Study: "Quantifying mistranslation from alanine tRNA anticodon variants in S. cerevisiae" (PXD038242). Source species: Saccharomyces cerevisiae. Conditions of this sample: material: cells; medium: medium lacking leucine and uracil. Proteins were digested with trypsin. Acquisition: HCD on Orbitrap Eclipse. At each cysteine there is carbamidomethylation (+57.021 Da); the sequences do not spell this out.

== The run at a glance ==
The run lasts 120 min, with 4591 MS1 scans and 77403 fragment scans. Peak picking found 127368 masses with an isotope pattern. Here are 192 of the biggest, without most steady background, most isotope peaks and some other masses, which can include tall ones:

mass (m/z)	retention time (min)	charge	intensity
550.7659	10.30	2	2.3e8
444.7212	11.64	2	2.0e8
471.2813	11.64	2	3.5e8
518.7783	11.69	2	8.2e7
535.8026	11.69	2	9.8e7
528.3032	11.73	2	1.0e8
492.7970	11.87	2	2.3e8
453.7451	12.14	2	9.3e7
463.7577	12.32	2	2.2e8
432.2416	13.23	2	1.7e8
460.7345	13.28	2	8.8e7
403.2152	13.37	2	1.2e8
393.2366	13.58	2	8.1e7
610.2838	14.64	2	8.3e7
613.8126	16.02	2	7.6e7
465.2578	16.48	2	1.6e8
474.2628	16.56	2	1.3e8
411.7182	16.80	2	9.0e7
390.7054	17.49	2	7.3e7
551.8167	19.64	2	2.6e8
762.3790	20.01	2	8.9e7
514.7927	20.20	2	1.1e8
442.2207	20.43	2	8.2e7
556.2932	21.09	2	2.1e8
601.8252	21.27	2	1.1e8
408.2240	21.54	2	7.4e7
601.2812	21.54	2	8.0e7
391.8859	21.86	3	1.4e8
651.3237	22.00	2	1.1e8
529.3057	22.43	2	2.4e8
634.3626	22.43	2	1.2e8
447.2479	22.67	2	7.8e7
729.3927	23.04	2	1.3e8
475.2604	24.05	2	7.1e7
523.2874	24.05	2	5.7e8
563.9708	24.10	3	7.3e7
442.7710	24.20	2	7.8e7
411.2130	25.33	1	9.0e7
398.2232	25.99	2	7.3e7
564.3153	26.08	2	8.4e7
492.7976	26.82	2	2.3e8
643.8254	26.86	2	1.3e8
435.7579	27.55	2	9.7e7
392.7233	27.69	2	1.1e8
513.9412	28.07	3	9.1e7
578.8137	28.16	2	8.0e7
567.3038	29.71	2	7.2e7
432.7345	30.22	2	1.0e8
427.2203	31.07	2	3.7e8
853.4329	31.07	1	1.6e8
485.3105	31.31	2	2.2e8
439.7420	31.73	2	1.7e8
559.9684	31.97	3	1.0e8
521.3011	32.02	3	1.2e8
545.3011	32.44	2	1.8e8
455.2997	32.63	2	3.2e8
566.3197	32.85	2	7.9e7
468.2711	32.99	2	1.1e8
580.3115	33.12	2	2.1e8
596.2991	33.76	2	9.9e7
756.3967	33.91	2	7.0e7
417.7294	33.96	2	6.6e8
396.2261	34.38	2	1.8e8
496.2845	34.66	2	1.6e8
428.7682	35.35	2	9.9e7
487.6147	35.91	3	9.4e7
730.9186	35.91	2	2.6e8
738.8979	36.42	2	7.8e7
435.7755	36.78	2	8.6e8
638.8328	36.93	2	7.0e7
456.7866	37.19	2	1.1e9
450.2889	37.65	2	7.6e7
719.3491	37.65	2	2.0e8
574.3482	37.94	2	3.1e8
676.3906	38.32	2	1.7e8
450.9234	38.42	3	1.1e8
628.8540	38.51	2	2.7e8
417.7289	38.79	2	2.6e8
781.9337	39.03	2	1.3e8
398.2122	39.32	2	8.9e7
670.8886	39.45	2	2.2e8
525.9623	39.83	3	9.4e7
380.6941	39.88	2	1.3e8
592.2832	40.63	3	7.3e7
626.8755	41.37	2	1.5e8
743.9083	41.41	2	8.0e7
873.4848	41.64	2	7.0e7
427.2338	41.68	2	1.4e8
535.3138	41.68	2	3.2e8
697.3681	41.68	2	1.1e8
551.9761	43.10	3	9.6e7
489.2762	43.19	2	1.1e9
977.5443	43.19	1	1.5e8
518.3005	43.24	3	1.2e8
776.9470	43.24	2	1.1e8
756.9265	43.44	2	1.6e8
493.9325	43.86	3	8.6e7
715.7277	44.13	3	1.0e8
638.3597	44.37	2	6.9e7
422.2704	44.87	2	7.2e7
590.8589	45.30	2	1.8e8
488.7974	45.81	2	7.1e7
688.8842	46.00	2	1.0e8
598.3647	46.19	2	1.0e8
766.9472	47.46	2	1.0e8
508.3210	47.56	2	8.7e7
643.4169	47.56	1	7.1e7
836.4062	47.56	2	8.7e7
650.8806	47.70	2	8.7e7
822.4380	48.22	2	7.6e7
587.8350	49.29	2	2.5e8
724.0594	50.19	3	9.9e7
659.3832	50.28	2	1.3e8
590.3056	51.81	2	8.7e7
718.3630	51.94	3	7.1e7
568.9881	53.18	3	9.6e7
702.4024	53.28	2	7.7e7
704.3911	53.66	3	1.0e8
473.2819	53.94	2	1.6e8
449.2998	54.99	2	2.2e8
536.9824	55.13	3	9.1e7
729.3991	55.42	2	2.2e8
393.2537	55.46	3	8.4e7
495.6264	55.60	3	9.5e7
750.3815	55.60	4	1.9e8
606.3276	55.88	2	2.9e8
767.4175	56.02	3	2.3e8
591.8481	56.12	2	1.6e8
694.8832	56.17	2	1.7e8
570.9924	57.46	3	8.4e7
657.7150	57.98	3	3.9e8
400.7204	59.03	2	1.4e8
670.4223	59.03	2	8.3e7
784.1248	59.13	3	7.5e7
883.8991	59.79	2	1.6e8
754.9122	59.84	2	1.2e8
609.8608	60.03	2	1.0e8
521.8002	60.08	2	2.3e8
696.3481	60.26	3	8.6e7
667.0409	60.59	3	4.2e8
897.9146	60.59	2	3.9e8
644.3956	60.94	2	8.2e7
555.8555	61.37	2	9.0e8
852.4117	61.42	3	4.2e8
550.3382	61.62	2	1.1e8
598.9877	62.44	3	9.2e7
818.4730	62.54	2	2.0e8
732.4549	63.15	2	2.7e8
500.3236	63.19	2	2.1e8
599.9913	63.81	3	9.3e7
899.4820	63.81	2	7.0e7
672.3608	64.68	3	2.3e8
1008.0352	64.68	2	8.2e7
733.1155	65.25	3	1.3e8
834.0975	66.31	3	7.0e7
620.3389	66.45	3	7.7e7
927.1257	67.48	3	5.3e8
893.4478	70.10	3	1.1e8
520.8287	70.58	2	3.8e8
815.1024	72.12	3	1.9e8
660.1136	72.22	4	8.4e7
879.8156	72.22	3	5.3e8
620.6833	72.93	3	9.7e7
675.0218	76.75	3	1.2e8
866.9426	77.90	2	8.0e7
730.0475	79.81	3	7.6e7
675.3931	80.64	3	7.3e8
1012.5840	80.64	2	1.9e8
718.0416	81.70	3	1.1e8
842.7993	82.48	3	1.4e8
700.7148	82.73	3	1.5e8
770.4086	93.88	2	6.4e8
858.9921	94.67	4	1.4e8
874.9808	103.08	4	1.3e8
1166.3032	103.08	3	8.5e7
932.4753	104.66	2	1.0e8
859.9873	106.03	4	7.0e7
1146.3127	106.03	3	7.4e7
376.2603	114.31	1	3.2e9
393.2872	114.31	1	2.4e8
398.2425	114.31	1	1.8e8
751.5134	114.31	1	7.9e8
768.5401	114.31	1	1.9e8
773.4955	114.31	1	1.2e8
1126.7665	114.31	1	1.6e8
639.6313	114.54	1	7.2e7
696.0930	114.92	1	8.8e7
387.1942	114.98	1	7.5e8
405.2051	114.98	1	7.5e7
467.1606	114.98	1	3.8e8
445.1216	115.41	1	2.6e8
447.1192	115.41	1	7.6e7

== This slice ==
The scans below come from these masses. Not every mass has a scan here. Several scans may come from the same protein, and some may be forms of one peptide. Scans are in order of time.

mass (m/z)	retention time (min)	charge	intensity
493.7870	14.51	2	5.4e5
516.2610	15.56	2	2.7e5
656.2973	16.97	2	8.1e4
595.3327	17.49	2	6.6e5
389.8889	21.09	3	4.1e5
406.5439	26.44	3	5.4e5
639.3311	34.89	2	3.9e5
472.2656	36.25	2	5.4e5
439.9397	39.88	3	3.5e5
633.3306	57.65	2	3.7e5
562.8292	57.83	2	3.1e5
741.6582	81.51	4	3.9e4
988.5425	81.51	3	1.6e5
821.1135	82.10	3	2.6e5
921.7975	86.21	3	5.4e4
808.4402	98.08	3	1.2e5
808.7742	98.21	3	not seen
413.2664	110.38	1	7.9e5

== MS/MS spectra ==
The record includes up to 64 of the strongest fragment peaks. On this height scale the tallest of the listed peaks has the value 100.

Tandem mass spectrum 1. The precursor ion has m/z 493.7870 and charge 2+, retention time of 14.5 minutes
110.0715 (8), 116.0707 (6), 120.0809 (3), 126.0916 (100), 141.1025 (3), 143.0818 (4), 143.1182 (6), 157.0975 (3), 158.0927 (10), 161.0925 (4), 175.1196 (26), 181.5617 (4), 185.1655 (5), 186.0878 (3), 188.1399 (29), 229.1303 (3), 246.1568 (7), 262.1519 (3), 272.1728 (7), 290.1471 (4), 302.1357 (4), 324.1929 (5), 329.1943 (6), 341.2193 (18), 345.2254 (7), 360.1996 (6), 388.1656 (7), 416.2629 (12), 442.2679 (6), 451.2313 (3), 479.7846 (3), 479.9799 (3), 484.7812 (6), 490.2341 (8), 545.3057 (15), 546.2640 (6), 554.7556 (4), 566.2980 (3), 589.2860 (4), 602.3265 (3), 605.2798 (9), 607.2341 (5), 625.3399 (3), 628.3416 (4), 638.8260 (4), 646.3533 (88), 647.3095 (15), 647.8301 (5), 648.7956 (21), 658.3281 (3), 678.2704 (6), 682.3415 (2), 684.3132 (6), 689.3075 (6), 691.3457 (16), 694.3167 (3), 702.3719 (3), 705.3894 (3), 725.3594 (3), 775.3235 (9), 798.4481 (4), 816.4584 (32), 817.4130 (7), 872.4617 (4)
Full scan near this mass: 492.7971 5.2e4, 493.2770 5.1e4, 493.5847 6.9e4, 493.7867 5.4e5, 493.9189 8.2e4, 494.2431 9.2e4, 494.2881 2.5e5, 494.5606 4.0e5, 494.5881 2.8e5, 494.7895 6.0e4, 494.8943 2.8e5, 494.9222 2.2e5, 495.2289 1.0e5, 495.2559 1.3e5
Putative peptide: K[Acetyl]K[Acetyl]TEAVAR, probability 0.90
Ion assignments: 126.09 (imm. K(ac)-NH3), 143.12 (a1+), 158.09 (y1-NH3+), 175.12 (y1+), 229.13 (y2-NH3+), 246.16 (y2+), 302.14 (internal-TEA), 324.19 (b2-NH3+), 341.22 (b2+), 345.23 (y3+), 416.26 (y4+), 442.27 (b3+), 484.78 (precursor-H2O++), 545.31 (y5+), 628.34 (y6-H2O+), 646.35 (y6+), 798.45 (y7-H2O+), 816.46 (y7+)

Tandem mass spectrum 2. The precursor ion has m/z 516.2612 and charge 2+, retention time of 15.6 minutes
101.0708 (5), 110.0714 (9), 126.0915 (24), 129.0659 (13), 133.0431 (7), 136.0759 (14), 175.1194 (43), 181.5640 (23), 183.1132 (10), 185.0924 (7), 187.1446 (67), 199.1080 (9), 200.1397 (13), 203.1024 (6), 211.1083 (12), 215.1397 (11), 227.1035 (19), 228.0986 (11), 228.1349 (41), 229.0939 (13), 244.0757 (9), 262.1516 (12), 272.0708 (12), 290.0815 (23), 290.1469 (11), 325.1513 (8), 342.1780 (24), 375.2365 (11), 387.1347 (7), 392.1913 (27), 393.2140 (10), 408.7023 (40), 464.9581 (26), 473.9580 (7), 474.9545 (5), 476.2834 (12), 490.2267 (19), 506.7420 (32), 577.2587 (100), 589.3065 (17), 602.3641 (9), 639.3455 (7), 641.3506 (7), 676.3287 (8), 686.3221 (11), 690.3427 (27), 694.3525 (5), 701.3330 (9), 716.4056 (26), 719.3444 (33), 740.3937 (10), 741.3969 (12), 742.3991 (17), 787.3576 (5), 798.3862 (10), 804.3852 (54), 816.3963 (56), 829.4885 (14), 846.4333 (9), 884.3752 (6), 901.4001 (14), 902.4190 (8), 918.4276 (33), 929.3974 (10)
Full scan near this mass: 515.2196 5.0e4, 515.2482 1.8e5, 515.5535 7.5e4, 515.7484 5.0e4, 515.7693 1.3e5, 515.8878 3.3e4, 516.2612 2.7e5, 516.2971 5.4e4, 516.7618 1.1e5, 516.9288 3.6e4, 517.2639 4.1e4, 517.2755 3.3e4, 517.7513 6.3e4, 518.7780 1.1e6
Putative peptide: INNISAEDR, probability 0.99
Ion assignments: 175.12 (y1+), 200.14 (a2+), 211.11 (b2-NH3+), 228.13 (b2+), 290.15 (y2+), 325.15 (b3-NH3+), 342.18 (b3+), 490.23 (y4+), 577.26 (y5+), 690.34 (y6+), 787.36 (y7-NH3+), 804.39 (y7+), 901.40 (y8-NH3+), 918.43 (y8+)
Likely also present: QCTYTTVR, 2+, precursor 514.75. Ions: 375.24 (y3+), 476.28 (y4+), 639.35 (y5+), 740.39 (y6+)

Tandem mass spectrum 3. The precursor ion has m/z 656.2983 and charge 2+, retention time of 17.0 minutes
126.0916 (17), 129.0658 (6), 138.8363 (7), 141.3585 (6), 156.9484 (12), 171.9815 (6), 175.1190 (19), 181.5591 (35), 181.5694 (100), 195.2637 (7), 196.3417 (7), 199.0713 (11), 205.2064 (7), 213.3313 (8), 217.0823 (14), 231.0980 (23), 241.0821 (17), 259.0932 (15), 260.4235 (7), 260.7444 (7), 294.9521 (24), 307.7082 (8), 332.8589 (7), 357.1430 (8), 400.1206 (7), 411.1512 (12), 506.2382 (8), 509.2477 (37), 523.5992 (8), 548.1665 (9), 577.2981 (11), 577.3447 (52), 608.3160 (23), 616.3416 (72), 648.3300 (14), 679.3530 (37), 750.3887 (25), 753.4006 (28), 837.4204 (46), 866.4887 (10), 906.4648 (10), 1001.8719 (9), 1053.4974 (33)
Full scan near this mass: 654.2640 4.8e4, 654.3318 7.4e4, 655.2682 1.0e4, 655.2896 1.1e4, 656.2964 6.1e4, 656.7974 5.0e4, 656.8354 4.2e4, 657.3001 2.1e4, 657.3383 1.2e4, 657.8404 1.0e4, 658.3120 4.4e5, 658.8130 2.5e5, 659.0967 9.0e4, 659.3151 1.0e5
Putative peptide: EESESAAVYNGR, probability 0.99
Ion assignments: 175.12 (y1+), 231.10 (a2+), 241.08 (b2-H2O+), 259.09 (b2+), 509.25 (y4+), 608.32 (y5+), 679.35 (y6+), 750.39 (y7+), 837.42 (y8+), 1053.50 (y10+)

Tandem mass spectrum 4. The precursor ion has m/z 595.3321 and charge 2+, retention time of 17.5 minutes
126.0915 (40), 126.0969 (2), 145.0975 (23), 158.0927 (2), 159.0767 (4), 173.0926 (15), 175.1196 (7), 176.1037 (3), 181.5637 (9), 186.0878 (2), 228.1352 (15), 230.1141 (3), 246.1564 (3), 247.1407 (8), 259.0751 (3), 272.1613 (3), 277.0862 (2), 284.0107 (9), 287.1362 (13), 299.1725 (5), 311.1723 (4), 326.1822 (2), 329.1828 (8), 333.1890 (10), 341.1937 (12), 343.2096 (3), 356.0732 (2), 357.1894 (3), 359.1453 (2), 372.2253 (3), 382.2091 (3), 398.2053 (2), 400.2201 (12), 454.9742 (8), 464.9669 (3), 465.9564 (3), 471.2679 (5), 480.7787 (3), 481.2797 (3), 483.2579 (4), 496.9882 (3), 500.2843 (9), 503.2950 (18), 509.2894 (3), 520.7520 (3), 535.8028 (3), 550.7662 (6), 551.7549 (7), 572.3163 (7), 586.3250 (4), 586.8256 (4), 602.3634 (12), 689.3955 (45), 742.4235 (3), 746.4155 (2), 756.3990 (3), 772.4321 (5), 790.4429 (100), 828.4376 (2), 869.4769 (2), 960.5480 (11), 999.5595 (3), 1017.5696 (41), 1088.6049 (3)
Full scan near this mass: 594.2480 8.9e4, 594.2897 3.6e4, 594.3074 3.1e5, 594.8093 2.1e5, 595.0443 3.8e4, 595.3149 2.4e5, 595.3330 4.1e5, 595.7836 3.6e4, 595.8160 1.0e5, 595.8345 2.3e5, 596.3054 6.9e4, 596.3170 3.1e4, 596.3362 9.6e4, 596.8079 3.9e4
Putative peptide: TAGK[Acetyl]TSVK[Acetyl]SAR, probability 0.90
Ion assignments: 126.09 (imm. K(ac)-NH3), 145.10 (a2+), 158.09 (y1-NH3+), 159.08 (internal-SA), 173.09 (b2+), 175.12 (y1+), 228.14 (internal-GK[Acetyl]), 230.11 (b3+), 246.16 (y2+), 272.16 (internal-K[Acetyl]T), 299.17 (internal-AGK[Acetyl]), 311.17 (internal-GK[Acetyl]T-H2O), 329.18 (internal-GK[Acetyl]T), 333.19 (y3+), 372.23 (a4+), 382.21 (b4-H2O+), 400.22 (b4+), 480.78 (y8++), 481.28 (y8++ isotope), 483.26 (b5-H2O+), 500.28 (y9-H2O++), 503.30 (y4+), 509.29 (y9++), 535.80 (y10-H2O++), 586.33 (precursor-H2O++), 586.83 (precursor-H2O++ isotope), 602.36 (y5+), 689.40 (y6+), 772.43 (y7-H2O+), 790.44 (y7+), 960.55 (y8+), 999.56 (y9-H2O+), 1017.57 (y9+), 1088.60 (y10+)

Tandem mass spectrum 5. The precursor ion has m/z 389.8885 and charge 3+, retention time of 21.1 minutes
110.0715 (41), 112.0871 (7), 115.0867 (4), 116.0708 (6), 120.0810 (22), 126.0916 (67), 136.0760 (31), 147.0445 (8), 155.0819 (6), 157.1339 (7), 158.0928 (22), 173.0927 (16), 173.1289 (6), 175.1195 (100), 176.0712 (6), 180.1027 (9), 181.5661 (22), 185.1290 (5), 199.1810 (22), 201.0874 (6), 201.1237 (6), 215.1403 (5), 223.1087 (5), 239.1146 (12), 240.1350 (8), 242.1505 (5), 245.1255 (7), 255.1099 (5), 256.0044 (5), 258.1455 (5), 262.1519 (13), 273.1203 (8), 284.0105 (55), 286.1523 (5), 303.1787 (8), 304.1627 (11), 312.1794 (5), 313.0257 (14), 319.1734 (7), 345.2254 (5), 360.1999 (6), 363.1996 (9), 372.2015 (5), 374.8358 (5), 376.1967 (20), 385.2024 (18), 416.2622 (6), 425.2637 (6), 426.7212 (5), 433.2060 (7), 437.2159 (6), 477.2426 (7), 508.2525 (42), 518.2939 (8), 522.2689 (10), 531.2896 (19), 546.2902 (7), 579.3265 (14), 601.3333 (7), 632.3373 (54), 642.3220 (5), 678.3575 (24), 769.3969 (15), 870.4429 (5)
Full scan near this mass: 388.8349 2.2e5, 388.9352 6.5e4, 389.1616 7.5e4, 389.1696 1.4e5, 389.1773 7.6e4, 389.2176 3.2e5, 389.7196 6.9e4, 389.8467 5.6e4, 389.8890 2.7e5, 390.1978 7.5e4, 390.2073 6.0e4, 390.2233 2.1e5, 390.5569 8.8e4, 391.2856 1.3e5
Putative peptide: LIATHTNLER, probability 0.99
Ion assignments: 110.07 (imm. H), 112.09 (imm. R-NH3), 158.09 (y1-NH3+), 175.12 (y1+), 199.18 (a2+), 286.15 (y2-H2O+), 304.16 (y2+), 376.20 (y6-H2O++), 385.20 (y6++), 426.72 (y7-H2O++), 531.29 (y4+), 632.34 (y5+), 769.40 (y6+), 870.44 (y7+)

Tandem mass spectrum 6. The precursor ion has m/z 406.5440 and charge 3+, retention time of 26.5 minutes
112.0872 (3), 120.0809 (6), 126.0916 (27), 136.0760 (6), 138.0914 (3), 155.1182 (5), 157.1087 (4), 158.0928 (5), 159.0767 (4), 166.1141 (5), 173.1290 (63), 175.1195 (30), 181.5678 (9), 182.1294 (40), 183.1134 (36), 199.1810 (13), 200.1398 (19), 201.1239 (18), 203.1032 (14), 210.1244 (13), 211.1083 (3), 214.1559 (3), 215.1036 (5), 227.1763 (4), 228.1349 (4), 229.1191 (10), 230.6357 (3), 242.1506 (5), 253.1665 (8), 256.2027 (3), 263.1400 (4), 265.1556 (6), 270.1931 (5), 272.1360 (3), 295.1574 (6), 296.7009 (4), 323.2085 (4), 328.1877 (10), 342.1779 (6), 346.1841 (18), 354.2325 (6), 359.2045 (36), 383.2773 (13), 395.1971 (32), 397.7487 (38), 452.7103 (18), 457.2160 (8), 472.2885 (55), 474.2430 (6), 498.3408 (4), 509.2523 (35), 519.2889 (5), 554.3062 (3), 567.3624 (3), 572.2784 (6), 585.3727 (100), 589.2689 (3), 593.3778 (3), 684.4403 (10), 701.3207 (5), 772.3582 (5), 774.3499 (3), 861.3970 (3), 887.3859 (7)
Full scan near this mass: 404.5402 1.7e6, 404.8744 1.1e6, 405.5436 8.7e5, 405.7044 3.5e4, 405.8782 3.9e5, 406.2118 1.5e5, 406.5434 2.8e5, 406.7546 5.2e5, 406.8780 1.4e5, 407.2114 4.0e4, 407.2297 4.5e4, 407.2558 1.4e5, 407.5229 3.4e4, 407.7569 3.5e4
Putative peptide: SLLDAEEERR, probability 0.99
Ion assignments: 112.09 (imm. R-NH3), 157.11 (y1-H2O+), 158.09 (y1-NH3+), 166.11 (y2++), 173.13 (a2+), 175.12 (y1+), 183.11 (b2-H2O+), 201.12 (b2+), 230.64 (y3++), 295.16 (y4++), 395.20 (y6++), 452.71 (y7++), 509.25 (y8++), 572.28 (y4-NH3+), 701.32 (y5-NH3+), 772.36 (y6-NH3+)

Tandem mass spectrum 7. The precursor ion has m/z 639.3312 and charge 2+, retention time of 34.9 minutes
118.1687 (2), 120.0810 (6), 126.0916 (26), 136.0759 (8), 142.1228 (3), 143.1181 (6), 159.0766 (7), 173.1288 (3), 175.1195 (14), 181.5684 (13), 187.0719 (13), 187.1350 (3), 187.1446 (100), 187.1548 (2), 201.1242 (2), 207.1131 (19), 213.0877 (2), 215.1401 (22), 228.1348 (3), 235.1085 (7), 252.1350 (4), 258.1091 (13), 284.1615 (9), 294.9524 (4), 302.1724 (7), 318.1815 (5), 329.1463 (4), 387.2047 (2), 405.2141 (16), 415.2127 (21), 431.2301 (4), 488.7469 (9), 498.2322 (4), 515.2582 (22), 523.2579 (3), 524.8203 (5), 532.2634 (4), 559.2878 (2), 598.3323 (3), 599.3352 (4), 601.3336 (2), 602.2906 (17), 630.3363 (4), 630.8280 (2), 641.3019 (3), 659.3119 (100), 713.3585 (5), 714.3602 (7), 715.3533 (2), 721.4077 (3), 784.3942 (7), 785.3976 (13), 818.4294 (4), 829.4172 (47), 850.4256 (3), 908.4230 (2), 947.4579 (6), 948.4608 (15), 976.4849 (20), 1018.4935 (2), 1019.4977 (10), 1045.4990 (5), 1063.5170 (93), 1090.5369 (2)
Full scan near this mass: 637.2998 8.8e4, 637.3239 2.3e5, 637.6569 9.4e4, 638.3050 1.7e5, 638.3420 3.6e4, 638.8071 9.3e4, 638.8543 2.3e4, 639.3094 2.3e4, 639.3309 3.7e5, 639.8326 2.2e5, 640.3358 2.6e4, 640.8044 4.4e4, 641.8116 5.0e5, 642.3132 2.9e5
Putative peptide: TISFK[Acetyl]GSPNER, probability 0.99
Ion assignments: 120.08 (imm. F), 126.09 (imm. K(ac)-NH3), 143.12 (imm. K(ac)), 173.13 (internal-IS-CO), 175.12 (y1+), 187.14 (a2+), 201.12 (internal-IS), 207.11 (internal-SF-CO), 215.14 (b2+), 228.13 (internal-K[Acetyl]G), 235.11 (internal-SF), 284.16 (b3-H2O+), 302.17 (b3+), 318.18 (internal-FK[Acetyl]), 387.20 (internal-SFK[Acetyl]-H2O), 405.21 (internal-SFK[Acetyl]), 415.21 (y7++), 431.23 (b4-H2O+), 488.75 (y8++), 498.23 (y4-NH3+), 515.26 (y4+), 523.26 (y9-H2O++), 532.26 (y9++), 601.33 (b5-H2O+), 602.29 (y5+), 641.30 (y6-H2O+), 659.31 (y6+), 829.42 (y7+), 976.48 (y8+), 1045.50 (y9-H2O+), 1063.52 (y9+)

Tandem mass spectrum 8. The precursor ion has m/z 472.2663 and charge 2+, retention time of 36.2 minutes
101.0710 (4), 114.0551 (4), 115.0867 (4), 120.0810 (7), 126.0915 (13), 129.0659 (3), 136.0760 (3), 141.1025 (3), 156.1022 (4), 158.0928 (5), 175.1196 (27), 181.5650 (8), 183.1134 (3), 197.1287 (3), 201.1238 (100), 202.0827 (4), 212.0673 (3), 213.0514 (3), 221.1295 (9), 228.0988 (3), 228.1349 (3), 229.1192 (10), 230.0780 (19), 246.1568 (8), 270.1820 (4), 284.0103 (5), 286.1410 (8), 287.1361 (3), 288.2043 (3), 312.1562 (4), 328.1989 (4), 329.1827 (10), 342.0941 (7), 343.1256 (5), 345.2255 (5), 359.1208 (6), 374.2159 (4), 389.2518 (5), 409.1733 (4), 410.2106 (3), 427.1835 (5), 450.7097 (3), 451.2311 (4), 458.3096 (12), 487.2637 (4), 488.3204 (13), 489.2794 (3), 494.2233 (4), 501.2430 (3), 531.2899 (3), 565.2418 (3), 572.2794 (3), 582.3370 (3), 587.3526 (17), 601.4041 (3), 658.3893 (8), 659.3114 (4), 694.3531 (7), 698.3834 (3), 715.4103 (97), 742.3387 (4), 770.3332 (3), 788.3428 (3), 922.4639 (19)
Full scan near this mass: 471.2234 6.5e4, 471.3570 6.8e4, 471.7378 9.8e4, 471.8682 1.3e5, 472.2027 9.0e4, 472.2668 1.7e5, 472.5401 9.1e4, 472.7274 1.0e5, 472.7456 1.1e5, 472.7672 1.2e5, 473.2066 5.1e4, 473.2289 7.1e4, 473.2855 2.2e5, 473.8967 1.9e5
Putative peptide: DIGAELK[Acetyl]R, probability 0.99
Ion assignments: 101.07 (internal-GA-CO), 126.09 (imm. K(ac)-NH3), 129.07 (internal-GA), 158.09 (y1-NH3+), 175.12 (y1+), 201.12 (a2+), 229.12 (b2+), 286.14 (b3+), 328.20 (y2-NH3+), 345.23 (y2+), 458.31 (y3+), 587.35 (y4+), 658.39 (y5+), 698.38 (y6-NH3+), 715.41 (y6+)

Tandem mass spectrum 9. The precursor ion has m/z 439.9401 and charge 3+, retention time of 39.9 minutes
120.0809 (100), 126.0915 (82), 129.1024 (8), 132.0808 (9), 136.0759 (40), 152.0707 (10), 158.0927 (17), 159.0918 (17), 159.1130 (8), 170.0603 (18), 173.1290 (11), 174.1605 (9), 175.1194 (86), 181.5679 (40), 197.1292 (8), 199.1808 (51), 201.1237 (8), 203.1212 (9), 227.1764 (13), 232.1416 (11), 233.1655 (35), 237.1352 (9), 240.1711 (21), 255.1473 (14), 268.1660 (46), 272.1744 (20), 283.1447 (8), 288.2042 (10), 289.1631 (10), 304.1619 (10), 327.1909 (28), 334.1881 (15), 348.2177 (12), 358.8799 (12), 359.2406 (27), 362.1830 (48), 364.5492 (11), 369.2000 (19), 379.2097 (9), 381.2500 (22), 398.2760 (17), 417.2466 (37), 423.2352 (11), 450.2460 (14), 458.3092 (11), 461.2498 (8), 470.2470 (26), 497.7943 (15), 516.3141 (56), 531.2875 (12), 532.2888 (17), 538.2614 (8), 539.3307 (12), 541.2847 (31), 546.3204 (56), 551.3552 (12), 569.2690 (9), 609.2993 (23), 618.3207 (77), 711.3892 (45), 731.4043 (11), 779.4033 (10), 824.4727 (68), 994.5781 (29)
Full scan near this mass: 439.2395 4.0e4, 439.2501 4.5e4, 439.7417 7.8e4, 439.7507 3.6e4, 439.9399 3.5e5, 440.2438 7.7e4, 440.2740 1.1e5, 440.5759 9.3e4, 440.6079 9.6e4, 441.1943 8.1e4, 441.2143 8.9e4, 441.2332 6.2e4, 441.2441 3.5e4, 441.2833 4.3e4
Putative peptide: ILPK[Acetyl]LK[Acetyl]ATGHR, probability 0.90
Ion assignments: 126.09 (imm. K(ac)-NH3), 158.09 (y1-NH3+), 175.12 (y1+), 199.18 (a2+), 227.18 (b2+), 364.55 (y9+++), 369.20 (y3+), 381.25 (internal-LPK[Acetyl]), 470.25 (y4+), 497.79 (y8++), 541.28 (y5+), 546.32 (y9++), 551.36 (internal-PK[Acetyl]LK[Acetyl]), 711.39 (y6+), 824.47 (y7+), 994.58 (y8+)

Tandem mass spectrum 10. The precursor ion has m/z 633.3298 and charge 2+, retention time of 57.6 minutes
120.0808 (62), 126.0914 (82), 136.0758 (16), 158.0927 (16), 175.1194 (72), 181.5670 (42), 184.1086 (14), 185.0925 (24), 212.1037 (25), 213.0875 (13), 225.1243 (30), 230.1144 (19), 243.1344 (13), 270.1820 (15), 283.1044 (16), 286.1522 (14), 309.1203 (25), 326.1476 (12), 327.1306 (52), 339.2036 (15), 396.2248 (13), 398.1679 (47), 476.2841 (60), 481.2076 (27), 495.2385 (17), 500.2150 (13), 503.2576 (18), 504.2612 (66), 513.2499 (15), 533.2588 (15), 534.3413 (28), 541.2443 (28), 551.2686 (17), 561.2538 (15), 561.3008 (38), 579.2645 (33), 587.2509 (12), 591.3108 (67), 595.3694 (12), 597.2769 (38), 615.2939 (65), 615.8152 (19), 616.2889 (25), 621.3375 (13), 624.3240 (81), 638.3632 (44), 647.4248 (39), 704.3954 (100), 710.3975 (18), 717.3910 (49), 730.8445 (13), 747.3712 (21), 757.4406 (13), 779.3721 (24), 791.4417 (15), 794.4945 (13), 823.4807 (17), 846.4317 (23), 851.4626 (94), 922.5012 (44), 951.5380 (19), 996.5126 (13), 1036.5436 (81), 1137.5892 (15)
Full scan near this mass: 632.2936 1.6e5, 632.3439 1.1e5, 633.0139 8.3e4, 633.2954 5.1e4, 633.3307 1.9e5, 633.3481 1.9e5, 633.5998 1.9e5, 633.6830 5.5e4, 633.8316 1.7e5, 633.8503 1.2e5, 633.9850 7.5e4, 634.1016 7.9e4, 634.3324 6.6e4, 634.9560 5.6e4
Putative peptide: QTNAFLDSLTR, probability 0.99
Ion assignments: 120.08 (imm. F), 158.09 (y1-NH3+), 175.12 (y1+), 212.10 (b2-H2O+), 213.09 (b2-NH3+), 230.11 (b2+), 326.15 (b3-H2O+), 327.13 (b3-NH3+), 398.17 (b4-NH3+), 476.28 (y4+), 591.31 (y5+), 624.32 (precursor-H2O++), 704.40 (y6+), 851.46 (y7+), 922.50 (y8+), 1036.54 (y9+), 1137.59 (y10+)

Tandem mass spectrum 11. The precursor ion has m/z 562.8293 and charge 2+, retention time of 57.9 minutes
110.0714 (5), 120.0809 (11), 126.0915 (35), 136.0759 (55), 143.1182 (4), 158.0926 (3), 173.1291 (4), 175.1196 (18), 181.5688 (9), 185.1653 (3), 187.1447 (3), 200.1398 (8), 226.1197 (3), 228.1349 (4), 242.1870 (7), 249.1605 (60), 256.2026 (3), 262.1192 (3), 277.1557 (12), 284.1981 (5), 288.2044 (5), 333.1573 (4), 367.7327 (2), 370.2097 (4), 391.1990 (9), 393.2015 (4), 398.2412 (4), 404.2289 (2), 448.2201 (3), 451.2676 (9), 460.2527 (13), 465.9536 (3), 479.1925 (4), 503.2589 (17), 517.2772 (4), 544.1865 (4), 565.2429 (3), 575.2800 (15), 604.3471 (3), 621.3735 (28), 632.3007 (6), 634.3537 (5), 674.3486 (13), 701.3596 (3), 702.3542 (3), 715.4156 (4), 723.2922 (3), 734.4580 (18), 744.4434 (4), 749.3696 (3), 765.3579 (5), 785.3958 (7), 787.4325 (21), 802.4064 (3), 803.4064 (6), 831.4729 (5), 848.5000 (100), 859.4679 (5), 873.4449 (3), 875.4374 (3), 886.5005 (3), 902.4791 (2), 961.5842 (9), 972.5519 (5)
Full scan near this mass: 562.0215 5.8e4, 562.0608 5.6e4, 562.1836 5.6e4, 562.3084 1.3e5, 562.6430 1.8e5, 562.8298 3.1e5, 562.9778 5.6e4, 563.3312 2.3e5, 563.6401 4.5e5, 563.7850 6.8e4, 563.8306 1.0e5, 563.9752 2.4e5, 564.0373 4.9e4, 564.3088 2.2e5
Putative peptide: YINIK[Acetyl]YLR, probability 0.99
Ion assignments: 126.09 (imm. K(ac)-NH3), 136.08 (imm. Y), 143.12 (imm. K(ac)), 158.09 (y1-NH3+), 175.12 (y1+), 200.14 (internal-IN-CO), 228.13 (internal-IN), 249.16 (a2+), 256.20 (internal-IK[Acetyl]-CO), 277.16 (b2+), 284.20 (internal-IK[Acetyl]), 288.20 (y2+), 367.73 (y5++), 391.20 (b3+), 398.24 (internal-NIK[Acetyl]), 451.27 (y3+), 604.35 (y4-NH3+), 621.37 (y4+), 734.46 (y5+), 831.47 (y6-NH3+), 848.50 (y6+), 961.58 (y7+)

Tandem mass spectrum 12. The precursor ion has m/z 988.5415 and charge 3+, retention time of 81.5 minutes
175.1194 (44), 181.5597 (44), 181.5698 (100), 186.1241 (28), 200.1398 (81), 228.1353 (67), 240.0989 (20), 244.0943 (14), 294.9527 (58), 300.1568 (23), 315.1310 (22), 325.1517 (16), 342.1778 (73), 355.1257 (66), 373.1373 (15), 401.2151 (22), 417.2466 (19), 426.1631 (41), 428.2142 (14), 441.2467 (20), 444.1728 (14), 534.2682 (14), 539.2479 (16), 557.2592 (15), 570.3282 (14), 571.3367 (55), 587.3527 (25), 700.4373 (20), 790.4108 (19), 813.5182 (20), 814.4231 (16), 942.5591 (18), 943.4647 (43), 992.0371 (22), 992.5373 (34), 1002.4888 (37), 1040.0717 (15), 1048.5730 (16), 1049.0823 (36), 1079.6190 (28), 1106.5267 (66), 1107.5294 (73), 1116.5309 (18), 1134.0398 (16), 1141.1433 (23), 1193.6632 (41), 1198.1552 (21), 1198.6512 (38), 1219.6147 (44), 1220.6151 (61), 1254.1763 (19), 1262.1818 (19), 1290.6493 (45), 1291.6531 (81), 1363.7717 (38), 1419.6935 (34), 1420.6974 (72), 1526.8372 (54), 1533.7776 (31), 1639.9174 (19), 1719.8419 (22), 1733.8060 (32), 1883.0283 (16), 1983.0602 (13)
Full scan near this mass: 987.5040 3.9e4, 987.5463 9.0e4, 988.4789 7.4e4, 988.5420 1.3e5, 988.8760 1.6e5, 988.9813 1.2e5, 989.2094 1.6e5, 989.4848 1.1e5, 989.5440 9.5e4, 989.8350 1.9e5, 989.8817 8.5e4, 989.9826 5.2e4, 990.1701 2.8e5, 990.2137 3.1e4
Putative peptide: NINVQDALLTNQLYK[Acetyl]NHELLK[Acetyl]LER, probability 0.90
Ion assignments: 175.12 (y1+), 200.14 (a2+), 228.14 (b2+), 300.16 (internal-DAL), 315.13 (internal-QDA), 325.15 (b3-NH3+), 342.18 (b3+), 417.25 (y3+), 428.21 (internal-QDAL), 441.25 (b4+), 570.33 (y4-NH3+), 587.35 (y4+), 700.44 (y5+), 813.52 (y6+), 942.56 (y7+), 992.04 (y15++), 992.54 (y15++ isotope), 1040.07 (y16-NH3++), 1048.57 (y16++), 1049.08 (y16++ isotope), 1079.62 (y8+), 1193.66 (y9+), 1198.16 (y19++), 1198.65 (y19++ isotope), 1262.18 (y20++), 1363.77 (y10+), 1526.84 (y11+), 1639.92 (y12+), 1983.06 (y15+)

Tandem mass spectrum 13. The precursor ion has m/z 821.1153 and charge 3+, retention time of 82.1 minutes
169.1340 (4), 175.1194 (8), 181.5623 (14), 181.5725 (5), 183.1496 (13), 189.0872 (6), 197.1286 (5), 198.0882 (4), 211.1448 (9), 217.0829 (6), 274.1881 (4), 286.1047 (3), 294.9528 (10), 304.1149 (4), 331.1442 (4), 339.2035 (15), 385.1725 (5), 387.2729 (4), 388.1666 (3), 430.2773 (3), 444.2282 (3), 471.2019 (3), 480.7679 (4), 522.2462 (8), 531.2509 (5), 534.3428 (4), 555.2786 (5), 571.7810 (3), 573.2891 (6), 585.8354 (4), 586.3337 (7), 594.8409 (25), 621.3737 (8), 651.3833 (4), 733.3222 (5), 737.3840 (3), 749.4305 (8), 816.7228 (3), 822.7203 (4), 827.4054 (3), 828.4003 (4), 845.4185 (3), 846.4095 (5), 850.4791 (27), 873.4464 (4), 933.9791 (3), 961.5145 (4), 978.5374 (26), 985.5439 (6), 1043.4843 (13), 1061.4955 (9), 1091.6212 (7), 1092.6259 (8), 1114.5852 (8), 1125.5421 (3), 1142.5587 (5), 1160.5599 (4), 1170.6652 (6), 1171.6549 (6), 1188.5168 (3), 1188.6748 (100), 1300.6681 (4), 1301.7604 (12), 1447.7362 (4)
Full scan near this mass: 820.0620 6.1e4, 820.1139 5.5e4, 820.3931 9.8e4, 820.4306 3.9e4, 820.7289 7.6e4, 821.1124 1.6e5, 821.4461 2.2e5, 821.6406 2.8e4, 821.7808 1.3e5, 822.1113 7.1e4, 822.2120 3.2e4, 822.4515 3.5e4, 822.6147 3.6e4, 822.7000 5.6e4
Putative peptide: SESVK[Acetyl]CINTVIPLQTQSFIVR, probability 0.99
Ion assignments: 175.12 (y1+), 183.15 (internal-IP-CO), 189.09 (a2+), 211.14 (internal-IP), 217.08 (b2+), 274.19 (y2+), 286.10 (b3-H2O+), 304.11 (b3+), 331.14 (internal-K[Acetyl]C), 339.20 (internal-PLQ), 385.17 (b4-H2O+), 387.27 (y3+), 388.17 (internal-CIN), 444.23 (internal-K[Acetyl]CI), 480.77 (y8-H2O++), 522.25 (b9-H2O++), 531.25 (b9++), 534.34 (y4+), 555.28 (b5-H2O+), 571.78 (b10-H2O++), 573.29 (b5+), 585.84 (y10-H2O++), 586.33 (y10-NH3++), 594.84 (y10++), 621.37 (y5+), 651.38 (y11++), 733.32 (b6+), 749.43 (y6+), 828.40 (b7-H2O+), 846.41 (b7+), 850.48 (y7+), 961.51 (y8-NH3+), 978.54 (y8+), 1043.48 (b9-H2O+), 1061.50 (b9+), 1091.62 (y9+), 1092.63 (y9+ isotope), 1142.56 (b10-H2O+), 1160.56 (b10+), 1170.67 (y10-H2O+), 1171.65 (y10-NH3+), 1188.67 (y10+), 1301.76 (y11+)

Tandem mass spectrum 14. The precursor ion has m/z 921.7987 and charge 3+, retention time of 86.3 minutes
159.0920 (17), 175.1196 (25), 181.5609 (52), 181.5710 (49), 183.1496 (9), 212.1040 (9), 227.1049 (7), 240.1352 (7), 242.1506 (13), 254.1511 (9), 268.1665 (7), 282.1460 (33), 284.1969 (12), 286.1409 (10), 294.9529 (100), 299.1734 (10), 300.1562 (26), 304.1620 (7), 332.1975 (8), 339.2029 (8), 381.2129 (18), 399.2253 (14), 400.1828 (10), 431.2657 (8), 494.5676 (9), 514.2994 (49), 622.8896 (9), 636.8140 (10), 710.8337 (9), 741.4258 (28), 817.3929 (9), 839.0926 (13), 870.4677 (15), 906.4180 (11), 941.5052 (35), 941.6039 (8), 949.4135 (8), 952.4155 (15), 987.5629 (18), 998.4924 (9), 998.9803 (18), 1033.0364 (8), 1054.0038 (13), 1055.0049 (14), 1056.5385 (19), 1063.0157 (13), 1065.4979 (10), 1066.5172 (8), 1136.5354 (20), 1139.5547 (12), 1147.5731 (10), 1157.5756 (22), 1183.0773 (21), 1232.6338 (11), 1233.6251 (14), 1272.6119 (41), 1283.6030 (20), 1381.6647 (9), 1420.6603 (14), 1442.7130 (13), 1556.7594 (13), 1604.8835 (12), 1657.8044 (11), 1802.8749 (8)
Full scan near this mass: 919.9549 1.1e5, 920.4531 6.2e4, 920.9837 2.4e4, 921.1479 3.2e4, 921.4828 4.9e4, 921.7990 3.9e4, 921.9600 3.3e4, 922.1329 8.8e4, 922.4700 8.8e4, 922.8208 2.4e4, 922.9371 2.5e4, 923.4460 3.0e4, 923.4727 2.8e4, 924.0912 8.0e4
Putative peptide: EK[Acetyl]VAK[Acetyl]QALDLYHFALNYENEAGR, probability 0.90
Ion assignments: 175.12 (y1+), 282.15 (b2-H2O+), 299.17 (internal-ALN), 300.16 (b2+), 332.20 (internal-FAL), 381.21 (b3-H2O+), 399.23 (b3+), 710.83 (y12++), 906.42 (y15++), 952.42 (y8+), 998.49 (y17++), 1054.00 (y18-NH3++), 1065.50 (y9+), 1136.54 (y10+), 1147.57 (y19++), 1157.58 (b19-H2O++), 1183.08 (y20++), 1232.63 (y21++), 1283.60 (y11+), 1420.66 (y12+)

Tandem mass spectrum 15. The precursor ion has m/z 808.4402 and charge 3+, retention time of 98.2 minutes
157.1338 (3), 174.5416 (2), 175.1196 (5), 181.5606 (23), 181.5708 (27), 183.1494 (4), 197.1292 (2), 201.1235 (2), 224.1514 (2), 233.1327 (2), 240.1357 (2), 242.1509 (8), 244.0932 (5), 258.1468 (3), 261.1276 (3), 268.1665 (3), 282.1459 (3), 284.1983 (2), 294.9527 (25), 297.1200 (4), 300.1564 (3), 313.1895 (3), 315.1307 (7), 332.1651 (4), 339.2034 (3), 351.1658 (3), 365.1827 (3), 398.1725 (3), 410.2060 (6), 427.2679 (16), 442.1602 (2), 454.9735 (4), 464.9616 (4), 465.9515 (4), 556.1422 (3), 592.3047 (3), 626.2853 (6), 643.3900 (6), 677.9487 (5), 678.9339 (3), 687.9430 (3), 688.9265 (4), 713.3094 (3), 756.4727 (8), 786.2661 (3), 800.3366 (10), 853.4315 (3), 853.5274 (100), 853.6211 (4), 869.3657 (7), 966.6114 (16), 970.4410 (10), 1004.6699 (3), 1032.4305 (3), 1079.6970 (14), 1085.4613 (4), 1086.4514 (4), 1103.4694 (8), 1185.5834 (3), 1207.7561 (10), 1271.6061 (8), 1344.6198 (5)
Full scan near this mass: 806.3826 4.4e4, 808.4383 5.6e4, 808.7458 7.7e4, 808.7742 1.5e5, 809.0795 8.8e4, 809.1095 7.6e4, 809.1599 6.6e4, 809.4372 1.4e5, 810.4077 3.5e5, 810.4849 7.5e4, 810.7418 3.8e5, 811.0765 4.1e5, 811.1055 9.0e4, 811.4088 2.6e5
Putative peptide: ENALYDYYALQLLPLQK[Acetyl]AVR, probability 0.99
Ion assignments: 175.12 (y1+), 242.15 (internal-LQ), 244.09 (b2+), 297.12 (b3-H2O+), 313.19 (internal-ALQ), 315.13 (b3+), 339.20 (internal-PLQ), 398.17 (internal-YYA), 410.21 (b4-H2O+), 427.27 (y7++), 442.16 (internal-YDY), 643.39 (y5+), 756.47 (y6+), 853.53 (y7+), 869.37 (b7+), 966.61 (y8+), 1032.43 (b8+), 1079.70 (y9+), 1085.46 (b9-H2O+), 1086.45 (b9-NH3+), 1103.47 (b9+), 1207.76 (y10+), 1344.62 (b11+)

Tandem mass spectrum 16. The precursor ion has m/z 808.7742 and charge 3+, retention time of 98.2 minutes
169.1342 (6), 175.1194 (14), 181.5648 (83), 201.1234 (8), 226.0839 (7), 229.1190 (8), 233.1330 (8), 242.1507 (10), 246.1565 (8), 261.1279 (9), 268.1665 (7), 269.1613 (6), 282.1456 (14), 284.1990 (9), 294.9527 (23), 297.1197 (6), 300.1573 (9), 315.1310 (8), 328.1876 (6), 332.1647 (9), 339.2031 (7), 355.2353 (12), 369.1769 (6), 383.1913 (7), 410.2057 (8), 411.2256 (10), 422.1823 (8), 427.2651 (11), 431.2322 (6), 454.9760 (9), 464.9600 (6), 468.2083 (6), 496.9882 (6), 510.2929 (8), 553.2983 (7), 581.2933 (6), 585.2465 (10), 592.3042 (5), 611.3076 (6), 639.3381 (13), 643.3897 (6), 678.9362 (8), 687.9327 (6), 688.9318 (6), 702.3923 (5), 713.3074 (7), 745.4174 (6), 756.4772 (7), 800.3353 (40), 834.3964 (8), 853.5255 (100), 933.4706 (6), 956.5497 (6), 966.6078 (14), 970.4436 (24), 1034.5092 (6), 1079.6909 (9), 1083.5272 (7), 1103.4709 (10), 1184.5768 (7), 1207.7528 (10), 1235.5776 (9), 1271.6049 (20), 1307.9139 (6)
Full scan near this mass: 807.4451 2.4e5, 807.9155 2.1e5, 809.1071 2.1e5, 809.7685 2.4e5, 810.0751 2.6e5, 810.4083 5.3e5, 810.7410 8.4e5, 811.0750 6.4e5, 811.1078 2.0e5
Putative peptide: ENALYDYYALQLLPLQK[Acetyl]AVR picked at isotope +1, probability 0.90
Ion assignments: 175.12 (y1+), 226.08 (b2-H2O+), 297.12 (b3-H2O+), 315.13 (b3+), 339.20 (internal-PLQ), 355.24 (internal-LQL), 410.21 (b4-H2O+), 427.27 (y7++), 643.39 (y5+), 687.93 (y12-NH3++), 756.48 (y6+), 853.53 (y7+), 966.61 (y8+), 1079.69 (y9+), 1103.47 (b9+), 1207.75 (y10+)

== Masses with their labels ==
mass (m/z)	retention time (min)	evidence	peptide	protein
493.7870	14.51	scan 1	K[Acetyl]K[Acetyl]TEAVAR	SNF2
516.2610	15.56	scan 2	INNISAEDR	SNF2
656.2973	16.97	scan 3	EESESAAVYNGR	SNF2
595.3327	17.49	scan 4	TAGK[Acetyl]TSVK[Acetyl]SAR	SNF2
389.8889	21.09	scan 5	LIATHTNLER	SNF2
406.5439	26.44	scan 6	SLLDAEEERR	SNF2
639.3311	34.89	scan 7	TISFK[Acetyl]GSPNER	SNF2
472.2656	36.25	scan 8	DIGAELK[Acetyl]R	SNF2
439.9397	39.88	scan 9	ILPK[Acetyl]LK[Acetyl]ATGHR	SNF2
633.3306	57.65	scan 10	QTNAFLDSLTR	SNF2
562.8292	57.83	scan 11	YINIK[Acetyl]YLR	SNF2
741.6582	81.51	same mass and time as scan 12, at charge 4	NINVQDALLTNQLYK[Acetyl]NHELLK[Acetyl]LER	SNF2
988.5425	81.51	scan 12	NINVQDALLTNQLYK[Acetyl]NHELLK[Acetyl]LER	SNF2
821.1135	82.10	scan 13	SESVK[Acetyl]CINTVIPLQTQSFIVR	KAP104
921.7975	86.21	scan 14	EK[Acetyl]VAK[Acetyl]QALDLYHFALNYENEAGR	SNF2
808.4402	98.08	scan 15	ENALYDYYALQLLPLQK[Acetyl]AVR	SNF2
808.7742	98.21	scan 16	ENALYDYYALQLLPLQK[Acetyl]AVR picked at isotope +1	SNF2
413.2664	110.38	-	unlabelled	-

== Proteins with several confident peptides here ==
- Scans 1, 2, 3, 4, 5, 6, 7, 8, 9, 10, 11, 12, 14, 15 and 16: 14 peptides of Transcription regulatory protein SNF2 (SNF2, P22082). These scans cover residues 527-546, 573-604, 633-642, 685-695, 844-854, 1095-1105, 1125-1132, 1256-1265, 1330-1349, 1418-1426, 1491-1501 and 1548-1570 of its 1703 residues.